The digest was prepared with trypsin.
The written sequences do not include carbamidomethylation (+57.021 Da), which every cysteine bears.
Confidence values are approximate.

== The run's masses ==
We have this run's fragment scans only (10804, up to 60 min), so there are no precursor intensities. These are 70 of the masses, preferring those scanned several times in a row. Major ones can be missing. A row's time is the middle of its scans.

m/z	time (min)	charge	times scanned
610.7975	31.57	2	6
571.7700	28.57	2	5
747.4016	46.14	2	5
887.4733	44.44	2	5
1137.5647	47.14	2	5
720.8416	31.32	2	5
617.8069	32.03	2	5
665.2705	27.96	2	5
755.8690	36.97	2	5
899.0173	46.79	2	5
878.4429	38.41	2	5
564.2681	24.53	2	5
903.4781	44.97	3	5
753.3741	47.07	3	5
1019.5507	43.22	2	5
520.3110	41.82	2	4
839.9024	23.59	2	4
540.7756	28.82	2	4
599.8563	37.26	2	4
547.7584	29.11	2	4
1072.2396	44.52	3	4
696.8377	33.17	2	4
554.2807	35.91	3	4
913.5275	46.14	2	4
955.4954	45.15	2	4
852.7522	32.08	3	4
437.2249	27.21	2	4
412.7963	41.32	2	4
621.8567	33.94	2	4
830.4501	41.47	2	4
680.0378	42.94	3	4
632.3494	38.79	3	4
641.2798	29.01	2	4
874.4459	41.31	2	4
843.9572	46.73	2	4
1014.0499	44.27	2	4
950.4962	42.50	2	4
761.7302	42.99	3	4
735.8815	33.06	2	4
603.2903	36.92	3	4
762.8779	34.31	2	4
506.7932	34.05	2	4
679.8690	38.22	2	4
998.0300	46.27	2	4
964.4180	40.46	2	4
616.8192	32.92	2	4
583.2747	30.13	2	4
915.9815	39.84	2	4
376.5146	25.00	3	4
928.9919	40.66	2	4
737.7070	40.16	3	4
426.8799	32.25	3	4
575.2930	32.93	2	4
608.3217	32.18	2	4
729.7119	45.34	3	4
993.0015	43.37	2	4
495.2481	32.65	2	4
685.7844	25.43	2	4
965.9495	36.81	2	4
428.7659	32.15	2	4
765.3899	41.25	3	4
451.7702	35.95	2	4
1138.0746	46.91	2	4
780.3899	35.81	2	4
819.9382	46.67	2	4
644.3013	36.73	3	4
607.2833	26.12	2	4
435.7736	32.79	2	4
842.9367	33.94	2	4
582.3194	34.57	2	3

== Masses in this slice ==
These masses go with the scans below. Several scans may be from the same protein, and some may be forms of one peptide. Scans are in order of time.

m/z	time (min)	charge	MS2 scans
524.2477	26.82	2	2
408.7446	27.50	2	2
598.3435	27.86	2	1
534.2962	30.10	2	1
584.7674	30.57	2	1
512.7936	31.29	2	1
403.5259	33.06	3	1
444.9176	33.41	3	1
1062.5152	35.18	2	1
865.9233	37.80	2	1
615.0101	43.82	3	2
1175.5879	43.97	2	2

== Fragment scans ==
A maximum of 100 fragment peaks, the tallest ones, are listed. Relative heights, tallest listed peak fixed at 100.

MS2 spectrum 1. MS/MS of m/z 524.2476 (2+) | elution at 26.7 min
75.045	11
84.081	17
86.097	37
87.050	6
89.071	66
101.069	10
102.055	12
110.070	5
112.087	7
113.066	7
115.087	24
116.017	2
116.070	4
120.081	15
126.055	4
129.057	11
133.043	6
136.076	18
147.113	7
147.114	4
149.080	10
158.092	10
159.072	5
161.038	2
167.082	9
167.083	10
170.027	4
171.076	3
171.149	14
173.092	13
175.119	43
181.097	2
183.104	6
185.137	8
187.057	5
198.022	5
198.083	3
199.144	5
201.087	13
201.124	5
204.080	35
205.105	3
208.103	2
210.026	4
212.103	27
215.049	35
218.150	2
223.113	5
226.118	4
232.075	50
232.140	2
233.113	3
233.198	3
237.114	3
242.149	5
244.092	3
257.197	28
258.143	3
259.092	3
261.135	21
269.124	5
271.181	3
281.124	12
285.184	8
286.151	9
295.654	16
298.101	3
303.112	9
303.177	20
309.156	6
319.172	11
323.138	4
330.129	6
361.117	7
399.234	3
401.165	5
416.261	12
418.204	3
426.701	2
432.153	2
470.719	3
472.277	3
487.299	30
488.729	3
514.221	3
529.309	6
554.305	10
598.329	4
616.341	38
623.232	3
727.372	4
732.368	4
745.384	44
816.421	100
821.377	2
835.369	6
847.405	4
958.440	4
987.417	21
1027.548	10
Peptide call: ACAEEALQR
Est. probability: 0.99
From: RRM domain-containing protein (LOC112289785, A0A2K1JQB4, Physcomitrium patens)
Fragment annotation:
816.421  y7+
232.075  b2+
745.384  y6+
175.119  y1+
616.341  y5+
86.097  imm L/I
204.080  a2+
487.299  y4+
303.177  y2+
173.092  internal AE-CO
201.087  internal AE
416.261  y3+
102.055  imm E
158.092  y1-NH3+
286.151  y2-NH3+
303.112  b3+
112.087  imm R-NH3
361.117  internal CAE
330.129  internal AEE
133.043  imm C(cam)
242.149  internal LQ
401.165  internal AEEA
958.440  y8-H2O+
727.372  y6-H2O+
598.329  y5-H2O+
399.234  y3-NH3+
488.729  y8++
259.092  internal EE
432.153  b4+

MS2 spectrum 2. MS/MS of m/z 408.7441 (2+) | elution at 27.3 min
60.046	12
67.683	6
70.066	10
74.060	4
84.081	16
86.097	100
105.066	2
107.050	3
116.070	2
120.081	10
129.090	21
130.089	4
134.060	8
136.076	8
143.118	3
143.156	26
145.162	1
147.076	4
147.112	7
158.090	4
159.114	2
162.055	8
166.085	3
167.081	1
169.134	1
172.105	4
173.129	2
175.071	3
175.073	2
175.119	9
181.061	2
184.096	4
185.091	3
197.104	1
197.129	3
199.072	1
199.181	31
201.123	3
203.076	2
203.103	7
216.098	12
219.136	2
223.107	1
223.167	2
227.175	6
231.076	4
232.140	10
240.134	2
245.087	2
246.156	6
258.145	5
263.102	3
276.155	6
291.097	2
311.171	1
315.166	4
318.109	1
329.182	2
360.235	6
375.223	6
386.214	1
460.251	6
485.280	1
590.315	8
Peptide call: LLSQVEK
Est. probability: 0.45
Other possibilities: other, 0.55
From: DUF1118 domain-containing protein (LOC112276765, A0A2K1IF16, Physcomitrium patens), if the peptide is right
Fragment annotation:
86.097  imm L/I
199.181  a2+
84.081  imm K-NH3
590.315  y5+
147.112  y1+
375.223  y3+
276.155  y2+
227.175  b2+
258.145  y2-H2O+
315.166  internal SQV
329.182  internal LSQ
311.171  internal LSQ-H2O

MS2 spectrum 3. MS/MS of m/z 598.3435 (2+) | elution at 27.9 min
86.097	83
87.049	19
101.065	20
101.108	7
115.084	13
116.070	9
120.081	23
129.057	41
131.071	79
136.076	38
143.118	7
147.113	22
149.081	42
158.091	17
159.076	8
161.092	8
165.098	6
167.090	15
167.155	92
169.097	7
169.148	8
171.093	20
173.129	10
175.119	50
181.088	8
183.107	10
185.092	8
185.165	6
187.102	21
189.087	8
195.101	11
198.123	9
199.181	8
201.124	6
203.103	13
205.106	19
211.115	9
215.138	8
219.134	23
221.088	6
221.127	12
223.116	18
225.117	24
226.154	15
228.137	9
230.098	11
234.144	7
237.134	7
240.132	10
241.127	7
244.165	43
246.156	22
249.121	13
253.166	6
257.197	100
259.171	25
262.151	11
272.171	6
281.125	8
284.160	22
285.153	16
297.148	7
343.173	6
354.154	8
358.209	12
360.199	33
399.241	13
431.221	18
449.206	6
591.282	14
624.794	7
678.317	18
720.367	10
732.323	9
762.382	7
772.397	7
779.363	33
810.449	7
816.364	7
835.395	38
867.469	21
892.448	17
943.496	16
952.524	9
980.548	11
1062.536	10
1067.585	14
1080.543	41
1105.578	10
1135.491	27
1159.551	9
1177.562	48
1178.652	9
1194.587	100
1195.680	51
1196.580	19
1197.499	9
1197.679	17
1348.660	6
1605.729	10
Peptide call: KSLGPNQLNPK
Est. probability: 0.90
From: RRM domain-containing protein (LOC112289785, A0A2K1JQB4, Physcomitrium patens)
Fragment annotation:
86.097  imm L/I
1195.680  parent+
244.165  y2+
147.113  y1+
867.469  y8+
226.154  y2-H2O+
1067.585  y10+
358.209  y3+
980.548  y9+
198.123  b2-H2O+
952.524  b9+
101.108  a1+
810.449  y7+
Apparently also in the isolation window: STIITSGTGGGSR (2+), giving y1+ 175.119, b2+ 189.087, y2+ 262.151, y7+ 591.282, y8+ 678.317, y9+ 779.363, y10+ 892.448

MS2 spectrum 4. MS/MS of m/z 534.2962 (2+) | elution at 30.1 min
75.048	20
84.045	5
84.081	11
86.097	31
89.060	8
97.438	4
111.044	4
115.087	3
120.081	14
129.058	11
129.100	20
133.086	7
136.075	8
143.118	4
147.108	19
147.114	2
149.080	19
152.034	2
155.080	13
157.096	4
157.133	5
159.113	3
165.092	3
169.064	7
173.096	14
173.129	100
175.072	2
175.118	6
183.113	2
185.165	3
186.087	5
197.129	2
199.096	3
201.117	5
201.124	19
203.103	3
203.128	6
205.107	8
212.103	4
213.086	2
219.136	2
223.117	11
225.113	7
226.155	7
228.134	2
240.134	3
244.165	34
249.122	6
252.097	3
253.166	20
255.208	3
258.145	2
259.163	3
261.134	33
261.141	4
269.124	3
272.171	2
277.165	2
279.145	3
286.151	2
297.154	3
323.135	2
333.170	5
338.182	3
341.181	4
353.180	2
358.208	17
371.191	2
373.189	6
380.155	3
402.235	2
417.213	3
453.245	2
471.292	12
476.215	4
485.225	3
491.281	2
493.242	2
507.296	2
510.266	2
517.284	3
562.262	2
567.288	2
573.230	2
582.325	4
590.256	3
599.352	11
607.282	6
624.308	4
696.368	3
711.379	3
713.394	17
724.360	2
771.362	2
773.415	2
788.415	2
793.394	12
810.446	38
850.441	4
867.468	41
Against scan 3, this peptide measures about 128.09 Da lighter. The peaks in common include scan 3's y1+, y2+, y3+, y7+ and y8+.
Peptide call: SLGPNQLNPK
Est. probability: 0.99
From: RRM domain-containing protein (LOC112289785, A0A2K1JQB4, Physcomitrium patens)
Fragment annotation:
173.129  a2+
867.468  y8+
810.446  y7+
244.165  y2+
86.097  imm L/I
201.124  b2+
358.208  y3+
713.394  y6+
155.080  internal GP
471.292  y4+
84.081  imm K-NH3
599.352  y5+
226.155  y2-H2O+
84.045  imm Q-NH3
212.103  internal PN
850.441  y8-NH3+
341.181  y3-NH3+
582.325  y5-NH3+
269.124  internal GPN
696.368  y6-NH3+
240.134  b3-H2O+
258.145  b3+
183.113  b2-H2O+
228.134  internal LN
453.245  internal PNQL
567.288  internal PNQLN
147.114  y1+

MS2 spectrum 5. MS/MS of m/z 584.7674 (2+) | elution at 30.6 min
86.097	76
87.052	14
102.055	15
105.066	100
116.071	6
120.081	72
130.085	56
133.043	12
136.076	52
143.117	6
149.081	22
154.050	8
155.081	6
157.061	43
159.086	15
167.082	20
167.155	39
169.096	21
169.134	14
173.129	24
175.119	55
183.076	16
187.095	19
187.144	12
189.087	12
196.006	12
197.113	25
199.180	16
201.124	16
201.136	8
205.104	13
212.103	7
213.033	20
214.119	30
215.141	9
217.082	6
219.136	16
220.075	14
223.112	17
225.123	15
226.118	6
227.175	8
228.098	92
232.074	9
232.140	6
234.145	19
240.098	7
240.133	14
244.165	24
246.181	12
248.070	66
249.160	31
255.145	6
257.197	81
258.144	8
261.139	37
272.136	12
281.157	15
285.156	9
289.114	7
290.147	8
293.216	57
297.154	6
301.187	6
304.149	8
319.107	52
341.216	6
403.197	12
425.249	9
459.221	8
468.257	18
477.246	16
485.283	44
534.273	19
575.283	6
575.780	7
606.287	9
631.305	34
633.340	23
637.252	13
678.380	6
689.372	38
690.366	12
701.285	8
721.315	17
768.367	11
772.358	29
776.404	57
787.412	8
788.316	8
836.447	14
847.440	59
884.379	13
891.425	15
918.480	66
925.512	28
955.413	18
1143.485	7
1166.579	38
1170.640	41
Peptide call: VNAYDEGWSK
Est. probability: 0.90
From: DUF1118 domain-containing protein (LOC112276765, A0A2K1IF16, Physcomitrium patens)
Fragment annotation:
130.085  y1-NH3+
136.076  imm Y
214.119  b2+
234.145  y2+
955.413  y8+
721.315  y6+
477.246  y4+
102.055  imm E
884.379  y7+
403.197  y3-NH3+
606.287  y5+
285.156  b3+

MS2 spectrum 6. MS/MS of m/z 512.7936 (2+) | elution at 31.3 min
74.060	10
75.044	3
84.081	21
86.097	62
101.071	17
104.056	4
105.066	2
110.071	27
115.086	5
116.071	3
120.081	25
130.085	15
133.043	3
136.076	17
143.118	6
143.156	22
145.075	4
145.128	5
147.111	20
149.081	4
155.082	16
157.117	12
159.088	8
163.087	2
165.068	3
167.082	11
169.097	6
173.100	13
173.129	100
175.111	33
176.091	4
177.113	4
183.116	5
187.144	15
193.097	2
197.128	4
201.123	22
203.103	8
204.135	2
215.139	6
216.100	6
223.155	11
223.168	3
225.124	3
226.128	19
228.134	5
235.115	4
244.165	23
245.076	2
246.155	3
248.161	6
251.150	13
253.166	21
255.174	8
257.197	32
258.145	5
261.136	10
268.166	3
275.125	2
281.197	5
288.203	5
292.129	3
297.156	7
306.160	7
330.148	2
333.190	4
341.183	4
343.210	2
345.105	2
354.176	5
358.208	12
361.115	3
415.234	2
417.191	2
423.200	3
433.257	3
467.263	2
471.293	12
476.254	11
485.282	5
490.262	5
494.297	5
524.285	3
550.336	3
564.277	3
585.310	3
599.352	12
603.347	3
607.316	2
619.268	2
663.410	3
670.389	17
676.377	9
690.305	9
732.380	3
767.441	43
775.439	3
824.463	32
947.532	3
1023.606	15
Peptide call: SLGPAQLNPK
Est. probability: 0.99
From: a variant or close relative of RRM domain-containing protein (LOC112289785, A0A2K1JQB4, Physcomitrium patens)
Fragment annotation:
173.129  a2+
86.097  imm L/I
767.441  y7+
824.463  y8+
244.165  y2+
201.123  b2+
84.081  imm K-NH3
147.111  y1+
670.389  y6+
101.071  imm Q
130.085  y1-NH3+
471.293  y4+
358.208  y3+
599.352  y5+
297.156  internal PAQ
354.176  internal GPAQ
258.145  b3+
341.183  y3-NH3+
524.285  internal PAQLN
268.166  internal LGP

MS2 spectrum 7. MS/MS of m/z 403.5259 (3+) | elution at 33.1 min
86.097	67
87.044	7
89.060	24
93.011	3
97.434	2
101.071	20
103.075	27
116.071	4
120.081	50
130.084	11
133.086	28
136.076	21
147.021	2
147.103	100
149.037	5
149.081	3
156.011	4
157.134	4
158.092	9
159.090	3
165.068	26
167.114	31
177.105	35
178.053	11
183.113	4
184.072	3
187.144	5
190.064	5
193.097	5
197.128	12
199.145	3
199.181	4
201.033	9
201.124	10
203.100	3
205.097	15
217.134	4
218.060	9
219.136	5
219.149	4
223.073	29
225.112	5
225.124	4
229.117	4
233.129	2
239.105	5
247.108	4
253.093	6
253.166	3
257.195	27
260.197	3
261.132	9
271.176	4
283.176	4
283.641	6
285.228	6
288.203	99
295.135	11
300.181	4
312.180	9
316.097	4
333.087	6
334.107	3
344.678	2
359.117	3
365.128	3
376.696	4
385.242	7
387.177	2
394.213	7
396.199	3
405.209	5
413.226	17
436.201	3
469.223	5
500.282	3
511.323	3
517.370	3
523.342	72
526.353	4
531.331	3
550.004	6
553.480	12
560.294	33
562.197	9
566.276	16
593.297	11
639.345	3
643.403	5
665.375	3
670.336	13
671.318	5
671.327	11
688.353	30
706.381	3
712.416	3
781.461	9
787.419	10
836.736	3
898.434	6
Peptide call: GCGFVQFTHR
Est. probability: 0.99
From: RRM domain-containing protein (LOC112289785, A0A2K1JQB4, Physcomitrium patens)
Fragment annotation:
120.081  imm F
560.294  y4+
688.353  y5+
101.071  imm Q
413.226  y3+
670.336  y5-H2O+
671.327  y5-NH3+
787.419  y6+
218.060  b2+
158.092  y1-NH3+
312.180  y2+
394.213  y6++
190.064  a2+
396.199  y3-NH3+
344.678  y5++

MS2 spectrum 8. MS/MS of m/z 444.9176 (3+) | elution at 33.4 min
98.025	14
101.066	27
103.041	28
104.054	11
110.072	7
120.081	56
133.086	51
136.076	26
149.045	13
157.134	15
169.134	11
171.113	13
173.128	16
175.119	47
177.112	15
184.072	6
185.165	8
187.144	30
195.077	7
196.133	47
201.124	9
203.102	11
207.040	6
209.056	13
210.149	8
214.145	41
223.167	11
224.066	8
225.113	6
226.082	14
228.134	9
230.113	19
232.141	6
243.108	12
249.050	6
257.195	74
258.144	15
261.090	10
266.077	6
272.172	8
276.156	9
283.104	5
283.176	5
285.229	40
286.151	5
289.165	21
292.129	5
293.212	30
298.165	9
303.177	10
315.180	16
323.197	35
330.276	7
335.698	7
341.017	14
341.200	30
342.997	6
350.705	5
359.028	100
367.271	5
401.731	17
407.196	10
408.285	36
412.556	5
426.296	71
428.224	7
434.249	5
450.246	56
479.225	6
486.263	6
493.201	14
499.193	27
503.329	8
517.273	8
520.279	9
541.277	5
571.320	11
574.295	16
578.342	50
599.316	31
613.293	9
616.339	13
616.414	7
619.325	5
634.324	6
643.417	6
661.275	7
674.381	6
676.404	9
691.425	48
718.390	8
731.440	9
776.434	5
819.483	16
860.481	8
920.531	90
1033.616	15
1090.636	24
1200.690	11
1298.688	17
Peptide call: NQGITQLKFQR
Est. probability: 0.99
From: Ribosomal protein L15 (LOC112295102, A0A2K1LBA2, Physcomitrium patens)
Fragment annotation:
920.531  y7+
120.081  imm F
450.246  y3+
578.342  y4+
691.425  y5+
175.119  y1+
1090.636  y9+
401.731  y6-NH3++
819.483  y6+
1033.616  y8+
226.082  b2-NH3+
243.108  b2+
1200.690  y10-H2O+
303.177  y2+
286.151  y2-NH3+
283.104  b3-NH3+

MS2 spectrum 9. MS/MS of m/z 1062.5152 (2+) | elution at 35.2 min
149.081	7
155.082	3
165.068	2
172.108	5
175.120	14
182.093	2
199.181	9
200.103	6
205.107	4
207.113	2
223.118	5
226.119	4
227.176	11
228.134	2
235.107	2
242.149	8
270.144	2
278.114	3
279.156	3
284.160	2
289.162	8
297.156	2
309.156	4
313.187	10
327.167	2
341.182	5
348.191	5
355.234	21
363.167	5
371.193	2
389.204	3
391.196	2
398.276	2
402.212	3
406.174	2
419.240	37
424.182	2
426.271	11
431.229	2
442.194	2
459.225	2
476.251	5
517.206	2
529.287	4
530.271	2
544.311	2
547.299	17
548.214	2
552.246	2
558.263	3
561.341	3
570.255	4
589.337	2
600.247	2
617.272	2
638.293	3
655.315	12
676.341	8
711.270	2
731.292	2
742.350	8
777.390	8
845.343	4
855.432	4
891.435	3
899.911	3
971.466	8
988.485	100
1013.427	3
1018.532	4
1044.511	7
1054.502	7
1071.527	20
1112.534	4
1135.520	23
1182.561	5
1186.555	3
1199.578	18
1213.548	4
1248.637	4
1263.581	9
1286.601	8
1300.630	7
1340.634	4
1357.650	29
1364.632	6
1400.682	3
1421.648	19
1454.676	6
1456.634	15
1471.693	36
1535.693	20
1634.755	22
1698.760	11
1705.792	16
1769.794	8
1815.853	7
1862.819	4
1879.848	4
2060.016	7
Peptide call: ILQAYNGTQM[+15.9949]PNTEQPFR
Est. probability: 0.99
From: RRM domain-containing protein (LOC112289785, A0A2K1JQB4, Physcomitrium patens)
Fragment annotation:
988.485  y8+
419.240  y3+
1471.693  y13-CH4SO+
1357.650  y12-CH4SO+
1135.520  y9+
1634.755  y14-CH4SO+
355.234  b3+
1071.527  y9-CH4SO+
1535.693  y13+
1421.648  y12+
1199.578  y10-CH4SO+
547.299  y4+
1705.792  b15+
175.120  y1+
227.176  b2+
426.271  b4+
1698.760  y14+
313.187  internal LQA
199.181  a2+
1263.581  y10+
676.341  y5+
777.390  y6+
242.149  internal LQ
1769.794  y15+
971.466  y8-NH3+
1300.630  y11-CH4SO+
1364.632  y11+
200.103  internal QA
363.167  internal QAY
172.108  internal QA-CO
476.251  internal LQAY
529.287  y4-H2O+
1879.848  y16-H2O+
226.119  internal QP
570.255  internal PNTEQ
561.341  a5+
278.114  internal YN
891.435  y7+
402.212  y3-NH3+
398.276  a4+
235.107  internal AY
207.113  internal AY-CO
406.174  internal AYNG
442.194  internal PNTE
589.337  b5+
530.271  y4-NH3+

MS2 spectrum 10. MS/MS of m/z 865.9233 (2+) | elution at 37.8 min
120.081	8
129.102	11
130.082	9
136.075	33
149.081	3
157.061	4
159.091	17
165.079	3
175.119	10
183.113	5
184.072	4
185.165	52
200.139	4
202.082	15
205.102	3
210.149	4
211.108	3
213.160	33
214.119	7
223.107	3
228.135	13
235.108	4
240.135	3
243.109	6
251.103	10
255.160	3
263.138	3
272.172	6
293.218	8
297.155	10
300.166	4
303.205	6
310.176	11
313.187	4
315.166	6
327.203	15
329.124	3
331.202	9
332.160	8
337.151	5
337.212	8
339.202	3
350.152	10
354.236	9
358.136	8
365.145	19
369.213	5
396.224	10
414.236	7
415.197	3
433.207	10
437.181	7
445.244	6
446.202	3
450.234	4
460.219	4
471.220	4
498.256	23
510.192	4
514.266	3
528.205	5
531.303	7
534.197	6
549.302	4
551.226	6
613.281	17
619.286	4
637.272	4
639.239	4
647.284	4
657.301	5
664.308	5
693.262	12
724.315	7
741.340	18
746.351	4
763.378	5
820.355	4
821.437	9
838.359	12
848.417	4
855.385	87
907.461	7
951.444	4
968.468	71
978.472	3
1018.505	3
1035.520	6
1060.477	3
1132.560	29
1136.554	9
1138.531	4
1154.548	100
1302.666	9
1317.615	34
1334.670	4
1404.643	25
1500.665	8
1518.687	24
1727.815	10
Peptide call: VLNSYWINQDSTYK
Est. probability: 0.99
From: Ribosomal protein L15 (LOC112295102, A0A2K1LBA2, Physcomitrium patens)
Fragment annotation:
1154.548  y9+
855.385  y7+
968.468  y8+
185.165  a2+
1317.615  y10+
213.160  b2+
136.075  imm Y
1404.643  y11+
1518.687  y12+
498.256  y4+
365.145  internal NSY
741.340  y6+
613.281  y5+
159.091  imm W
202.082  internal NS
327.203  b3+
228.135  internal LN
838.359  y7-NH3+
310.176  y2+
129.102  y1-H2O+
251.103  internal SY
350.152  internal YW
396.224  b4-H2O+
297.155  internal LNS-H2O
1500.665  y12-H2O+
358.136  internal NQD
724.315  y6-NH3+
437.181  internal SYW
414.236  b4+
551.226  internal NSYW
243.109  internal NQ
315.166  internal LNS
763.378  b6+
951.444  y8-NH3+
184.072  internal NS-H2O
746.351  b6-NH3+
200.139  internal LN-CO
471.220  internal INQD
223.107  internal SY-CO

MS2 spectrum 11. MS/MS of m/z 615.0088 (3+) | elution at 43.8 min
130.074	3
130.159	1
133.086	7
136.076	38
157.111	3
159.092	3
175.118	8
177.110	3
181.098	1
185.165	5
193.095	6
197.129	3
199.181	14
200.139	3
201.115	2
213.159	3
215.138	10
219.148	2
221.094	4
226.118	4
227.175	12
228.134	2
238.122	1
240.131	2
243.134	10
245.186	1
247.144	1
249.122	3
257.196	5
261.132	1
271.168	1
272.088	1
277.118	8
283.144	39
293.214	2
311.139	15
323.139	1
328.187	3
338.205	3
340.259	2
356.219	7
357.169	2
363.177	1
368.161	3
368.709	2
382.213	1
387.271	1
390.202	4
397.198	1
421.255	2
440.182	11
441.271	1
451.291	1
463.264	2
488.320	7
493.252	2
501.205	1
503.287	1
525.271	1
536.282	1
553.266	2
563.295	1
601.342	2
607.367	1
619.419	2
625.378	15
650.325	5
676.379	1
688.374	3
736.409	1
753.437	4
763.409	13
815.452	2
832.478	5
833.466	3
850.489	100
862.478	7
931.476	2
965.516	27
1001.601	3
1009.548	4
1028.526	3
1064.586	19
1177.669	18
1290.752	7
Peptide call: YFEIILVDPQHTVIR
Est. probability: 0.99
From: Ribosomal protein L15 (LOC112295102, A0A2K1LBA2, Physcomitrium patens)
Fragment annotation:
850.489  y7+
283.144  a2+
136.076  imm Y
965.516  y8+
1064.586  y9+
1177.669  y10+
625.378  y5+
311.139  b2+
199.181  internal II-CO
227.175  internal II
440.182  b3+
243.134  internal EI
215.138  internal EI-CO
175.118  y1+
277.118  internal FE
1290.752  y11+
356.219  internal EII
488.320  y4+
185.165  internal LV-CO
832.478  y7-H2O+
226.118  internal PQ
753.437  y6+
390.202  internal FEI
338.205  internal EII-H2O
249.122  internal FE-CO
833.466  y7-NH3+
213.159  internal LV
328.187  internal LVD
553.266  b4+
340.259  internal IIL
368.709  y6-NH3++
503.287  internal FEII
441.271  internal ILVD
676.379  internal PQHTVI
563.295  internal PQHTV
387.271  y3+
525.271  a4+
736.409  y6-NH3+
363.177  internal PQH
607.367  y5-H2O+
Apparently also in the isolation window: GYFVLNDVFR (2+), giving b2+ 221.094, b3+ 368.161, y3+ 421.255, y4+ 536.282, y5+ 650.325, y6+ 763.409, y7+ 862.478, y8+ 1009.548

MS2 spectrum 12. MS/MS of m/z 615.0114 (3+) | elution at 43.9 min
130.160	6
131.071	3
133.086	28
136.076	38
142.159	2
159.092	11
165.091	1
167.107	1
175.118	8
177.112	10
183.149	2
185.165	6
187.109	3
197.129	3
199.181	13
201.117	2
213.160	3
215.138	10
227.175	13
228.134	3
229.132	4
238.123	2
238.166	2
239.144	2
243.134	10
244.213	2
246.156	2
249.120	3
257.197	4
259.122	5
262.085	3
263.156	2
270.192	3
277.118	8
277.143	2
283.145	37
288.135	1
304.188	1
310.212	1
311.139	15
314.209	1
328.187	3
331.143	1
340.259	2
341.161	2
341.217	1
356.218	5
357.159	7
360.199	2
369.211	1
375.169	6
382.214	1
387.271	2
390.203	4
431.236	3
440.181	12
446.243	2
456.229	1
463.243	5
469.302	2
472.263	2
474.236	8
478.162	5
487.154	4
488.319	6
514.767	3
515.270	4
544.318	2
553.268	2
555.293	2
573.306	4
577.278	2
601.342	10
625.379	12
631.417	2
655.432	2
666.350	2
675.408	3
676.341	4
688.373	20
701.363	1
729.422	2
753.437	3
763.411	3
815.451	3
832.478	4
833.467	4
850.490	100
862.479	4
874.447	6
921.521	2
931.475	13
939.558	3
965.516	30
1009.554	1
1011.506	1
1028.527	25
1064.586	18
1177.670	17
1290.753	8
The same precursor as scan 11 and at about the same time. Recurring here: scan 11's y4+, y5+, y6+, y7+, y8+, y9+, y10+ and y11+.
Peptide call: YFEIILVDPQHTVIR
Est. probability: 0.99
From: Ribosomal protein L15 (LOC112295102, A0A2K1LBA2, Physcomitrium patens)
Fragment annotation:
850.490  y7+
136.076  imm Y
283.145  a2+
965.516  y8+
1064.586  y9+
1177.670  y10+
311.139  b2+
199.181  internal II-CO
227.175  internal II
625.379  y5+
440.181  b3+
215.138  internal EI-CO
243.134  internal EI
175.118  y1+
1290.753  y11+
277.118  internal FE
185.165  internal LV-CO
488.319  y4+
356.218  internal EII
832.478  y7-H2O+
833.467  y7-NH3+
390.203  internal FEI
213.160  internal LV
753.437  y6+
270.192  y2-H2O+
328.187  internal LVD
340.259  internal IIL
553.268  b4+
387.271  y3+
469.302  internal EIIL
666.350  b5+
314.209  internal TVI
304.188  y5-H2O++

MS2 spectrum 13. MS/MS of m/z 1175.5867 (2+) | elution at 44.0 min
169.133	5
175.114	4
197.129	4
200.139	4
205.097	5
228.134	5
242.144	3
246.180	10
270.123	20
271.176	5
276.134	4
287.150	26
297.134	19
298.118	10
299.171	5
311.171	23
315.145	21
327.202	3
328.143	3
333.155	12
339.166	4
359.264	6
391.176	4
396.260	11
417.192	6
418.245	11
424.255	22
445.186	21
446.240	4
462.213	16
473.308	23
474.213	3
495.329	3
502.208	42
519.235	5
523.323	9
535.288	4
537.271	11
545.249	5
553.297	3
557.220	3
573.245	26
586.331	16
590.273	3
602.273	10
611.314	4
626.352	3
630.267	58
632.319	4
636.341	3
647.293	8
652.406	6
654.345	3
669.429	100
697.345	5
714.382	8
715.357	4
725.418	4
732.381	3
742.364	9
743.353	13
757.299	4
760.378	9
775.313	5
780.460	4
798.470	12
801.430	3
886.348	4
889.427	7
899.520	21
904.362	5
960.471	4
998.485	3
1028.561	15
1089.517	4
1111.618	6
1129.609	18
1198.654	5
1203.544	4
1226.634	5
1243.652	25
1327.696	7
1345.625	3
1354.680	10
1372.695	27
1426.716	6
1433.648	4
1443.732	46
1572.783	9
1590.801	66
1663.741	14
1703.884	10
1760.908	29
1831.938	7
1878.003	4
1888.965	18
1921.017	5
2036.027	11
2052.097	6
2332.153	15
Peptide call: QWFGAGIFAENTETEPVNIVK
Est. probability: 0.99
From: DUF1118 domain-containing protein (LOC112276765, A0A2K1IF16, Physcomitrium patens)
Fragment annotation:
669.429  y6+
1590.801  y14+
630.267  b6-NH3+
1443.732  y13+
502.208  b4-NH3+
1760.908  y16+
1372.695  y12+
287.150  a2+
573.245  b5-NH3+
1243.652  y11+
311.171  internal PVN
473.308  y4+
424.255  internal PVNI
899.520  y8+
315.145  b2+
445.186  b3-NH3+
297.134  b2-H2O+
1129.609  y10+
1888.965  y18+
462.213  b3+
1028.561  y9+
1663.741  b15-H2O+
743.353  b7-NH3+
333.155  internal FGAG
798.470  y7+
2036.027  y19+
246.180  y2+
1703.884  y15+
298.118  b2-NH3+
1354.680  y12-H2O+
742.364  b7-H2O+
523.323  internal PVNIV
1572.783  y14-H2O+
760.378  b7+
647.293  b6+
889.427  b8-H2O+
1831.938  y17+
359.264  y3+
1426.716  y13-NH3+
652.406  y6-NH3+
519.235  b4+
169.133  internal PV-CO
299.171  internal GAGI
228.134  internal NI
205.097  internal FG
1226.634  y11-NH3+
780.460  y7-H2O+
1433.648  b13-H2O+
960.471  b9-H2O+
276.134  internal FGA
200.139  internal NI-CO
197.129  internal PV
391.176  internal WFG
1089.517  b10-H2O+
732.381  a7+
590.273  b5+
327.202  internal VNI

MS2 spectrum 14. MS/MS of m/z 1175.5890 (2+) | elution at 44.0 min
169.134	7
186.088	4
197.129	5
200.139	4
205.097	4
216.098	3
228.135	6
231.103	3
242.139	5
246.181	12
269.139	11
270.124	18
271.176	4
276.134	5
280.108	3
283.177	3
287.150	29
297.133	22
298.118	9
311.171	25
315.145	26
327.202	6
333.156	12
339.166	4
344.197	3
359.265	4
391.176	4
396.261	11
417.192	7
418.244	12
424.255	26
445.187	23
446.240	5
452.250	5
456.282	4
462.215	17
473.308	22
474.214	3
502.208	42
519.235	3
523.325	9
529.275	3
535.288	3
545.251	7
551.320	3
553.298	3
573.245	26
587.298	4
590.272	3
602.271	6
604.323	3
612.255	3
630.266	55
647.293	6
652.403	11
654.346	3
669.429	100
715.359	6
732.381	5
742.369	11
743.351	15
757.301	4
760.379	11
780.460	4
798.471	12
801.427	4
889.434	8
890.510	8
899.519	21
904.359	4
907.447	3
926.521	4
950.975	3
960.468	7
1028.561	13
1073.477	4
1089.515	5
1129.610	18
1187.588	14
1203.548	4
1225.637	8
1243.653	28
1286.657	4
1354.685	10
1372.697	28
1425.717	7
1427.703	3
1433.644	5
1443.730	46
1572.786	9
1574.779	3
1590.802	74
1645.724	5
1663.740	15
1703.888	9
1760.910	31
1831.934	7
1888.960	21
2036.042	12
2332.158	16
Same precursor as scan 13 and at about the same time. Recurring here: that scan's y12+, y13+, y14+, y15+, y16+, y17+, y18+ and y19+.
Peptide call: QWFGAGIFAENTETEPVNIVK
Est. probability: 0.99
From: DUF1118 domain-containing protein (LOC112276765, A0A2K1IF16, Physcomitrium patens)
Fragment annotation:
669.429  y6+
1590.802  y14+
630.266  b6-NH3+
1443.730  y13+
502.208  b4-NH3+
1760.910  y16+
287.150  a2+
1372.697  y12+
1243.653  y11+
573.245  b5-NH3+
315.145  b2+
424.255  internal PVNI
311.171  internal PVN
445.187  b3-NH3+
297.133  b2-H2O+
473.308  y4+
1888.960  y18+
899.519  y8+
1129.610  y10+
462.215  b3+
743.351  b7-NH3+
1663.740  b15-H2O+
1028.561  y9+
333.156  internal FGAG
246.181  y2+
798.471  y7+
2036.042  y19+
742.369  b7-H2O+
652.403  y6-NH3+
760.379  b7+
1354.685  y12-H2O+
1703.888  y15+
1572.786  y14-H2O+
523.325  internal PVNIV
298.118  b2-NH3+
889.434  b8-H2O+
1225.637  y11-H2O+
1425.717  y13-H2O+
169.134  internal PV-CO
1831.934  y17+
960.468  b9-H2O+
327.202  internal VNI
228.135  internal NI
647.293  b6+
276.134  internal FGA
197.129  internal PV
732.381  a7+
1433.644  b13-H2O+
1089.515  b10-H2O+
186.088  internal GAG
359.265  y3+
205.097  internal FG
780.460  y7-H2O+
200.139  internal NI-CO
1203.548  b11-H2O+
456.282  y4-NH3+
391.176  internal WFG
590.272  b5+
907.447  b8+
216.098  internal NT
519.235  b4+

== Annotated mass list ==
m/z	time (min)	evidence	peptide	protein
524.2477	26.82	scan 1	ACAEEALQR	RRM domain-containing protein (A0A2K1JQB4)
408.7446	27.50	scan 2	LLSQVEK (only a guess)	DUF1118 domain-containing protein (A0A2K1IF16), if the peptide is right
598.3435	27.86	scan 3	KSLGPNQLNPK	RRM domain-containing protein (A0A2K1JQB4)
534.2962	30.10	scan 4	SLGPNQLNPK	RRM domain-containing protein (A0A2K1JQB4)
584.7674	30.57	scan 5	VNAYDEGWSK	DUF1118 domain-containing protein (A0A2K1IF16)
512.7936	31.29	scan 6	SLGPAQLNPK	a variant or close relative of RRM domain-containing protein (A0A2K1JQB4)
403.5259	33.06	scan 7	GCGFVQFTHR	RRM domain-containing protein (A0A2K1JQB4)
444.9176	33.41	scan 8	NQGITQLKFQR	Ribosomal protein L15 (A0A2K1LBA2)
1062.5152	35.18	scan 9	ILQAYNGTQM[+15.9949]PNTEQPFR	RRM domain-containing protein (A0A2K1JQB4)
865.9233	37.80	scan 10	VLNSYWINQDSTYK	Ribosomal protein L15 (A0A2K1LBA2)
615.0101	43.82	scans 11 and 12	YFEIILVDPQHTVIR	Ribosomal protein L15 (A0A2K1LBA2)
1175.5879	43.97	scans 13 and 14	QWFGAGIFAENTETEPVNIVK	DUF1118 domain-containing protein (A0A2K1IF16)

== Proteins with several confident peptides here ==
- Scans 1, 3, 4, 6, 7 and 9: 6 peptides of RRM domain-containing protein (LOC112289785, A0A2K1JQB4, Physcomitrium patens) or of its close relatives.
- Scans 5, 13 and 14: 2 peptides of DUF1118 domain-containing protein (LOC112276765, A0A2K1IF16, Physcomitrium patens). These scans cover residues 55-85 of its 200 residues. Scan 2 may belong here too.
- Scans 8, 10, 11 and 12: 3 peptides of Ribosomal protein L15 (LOC112295102, A0A2K1LBA2, Physcomitrium patens). These scans cover residues 113-123 and 142-170 of its 231 residues.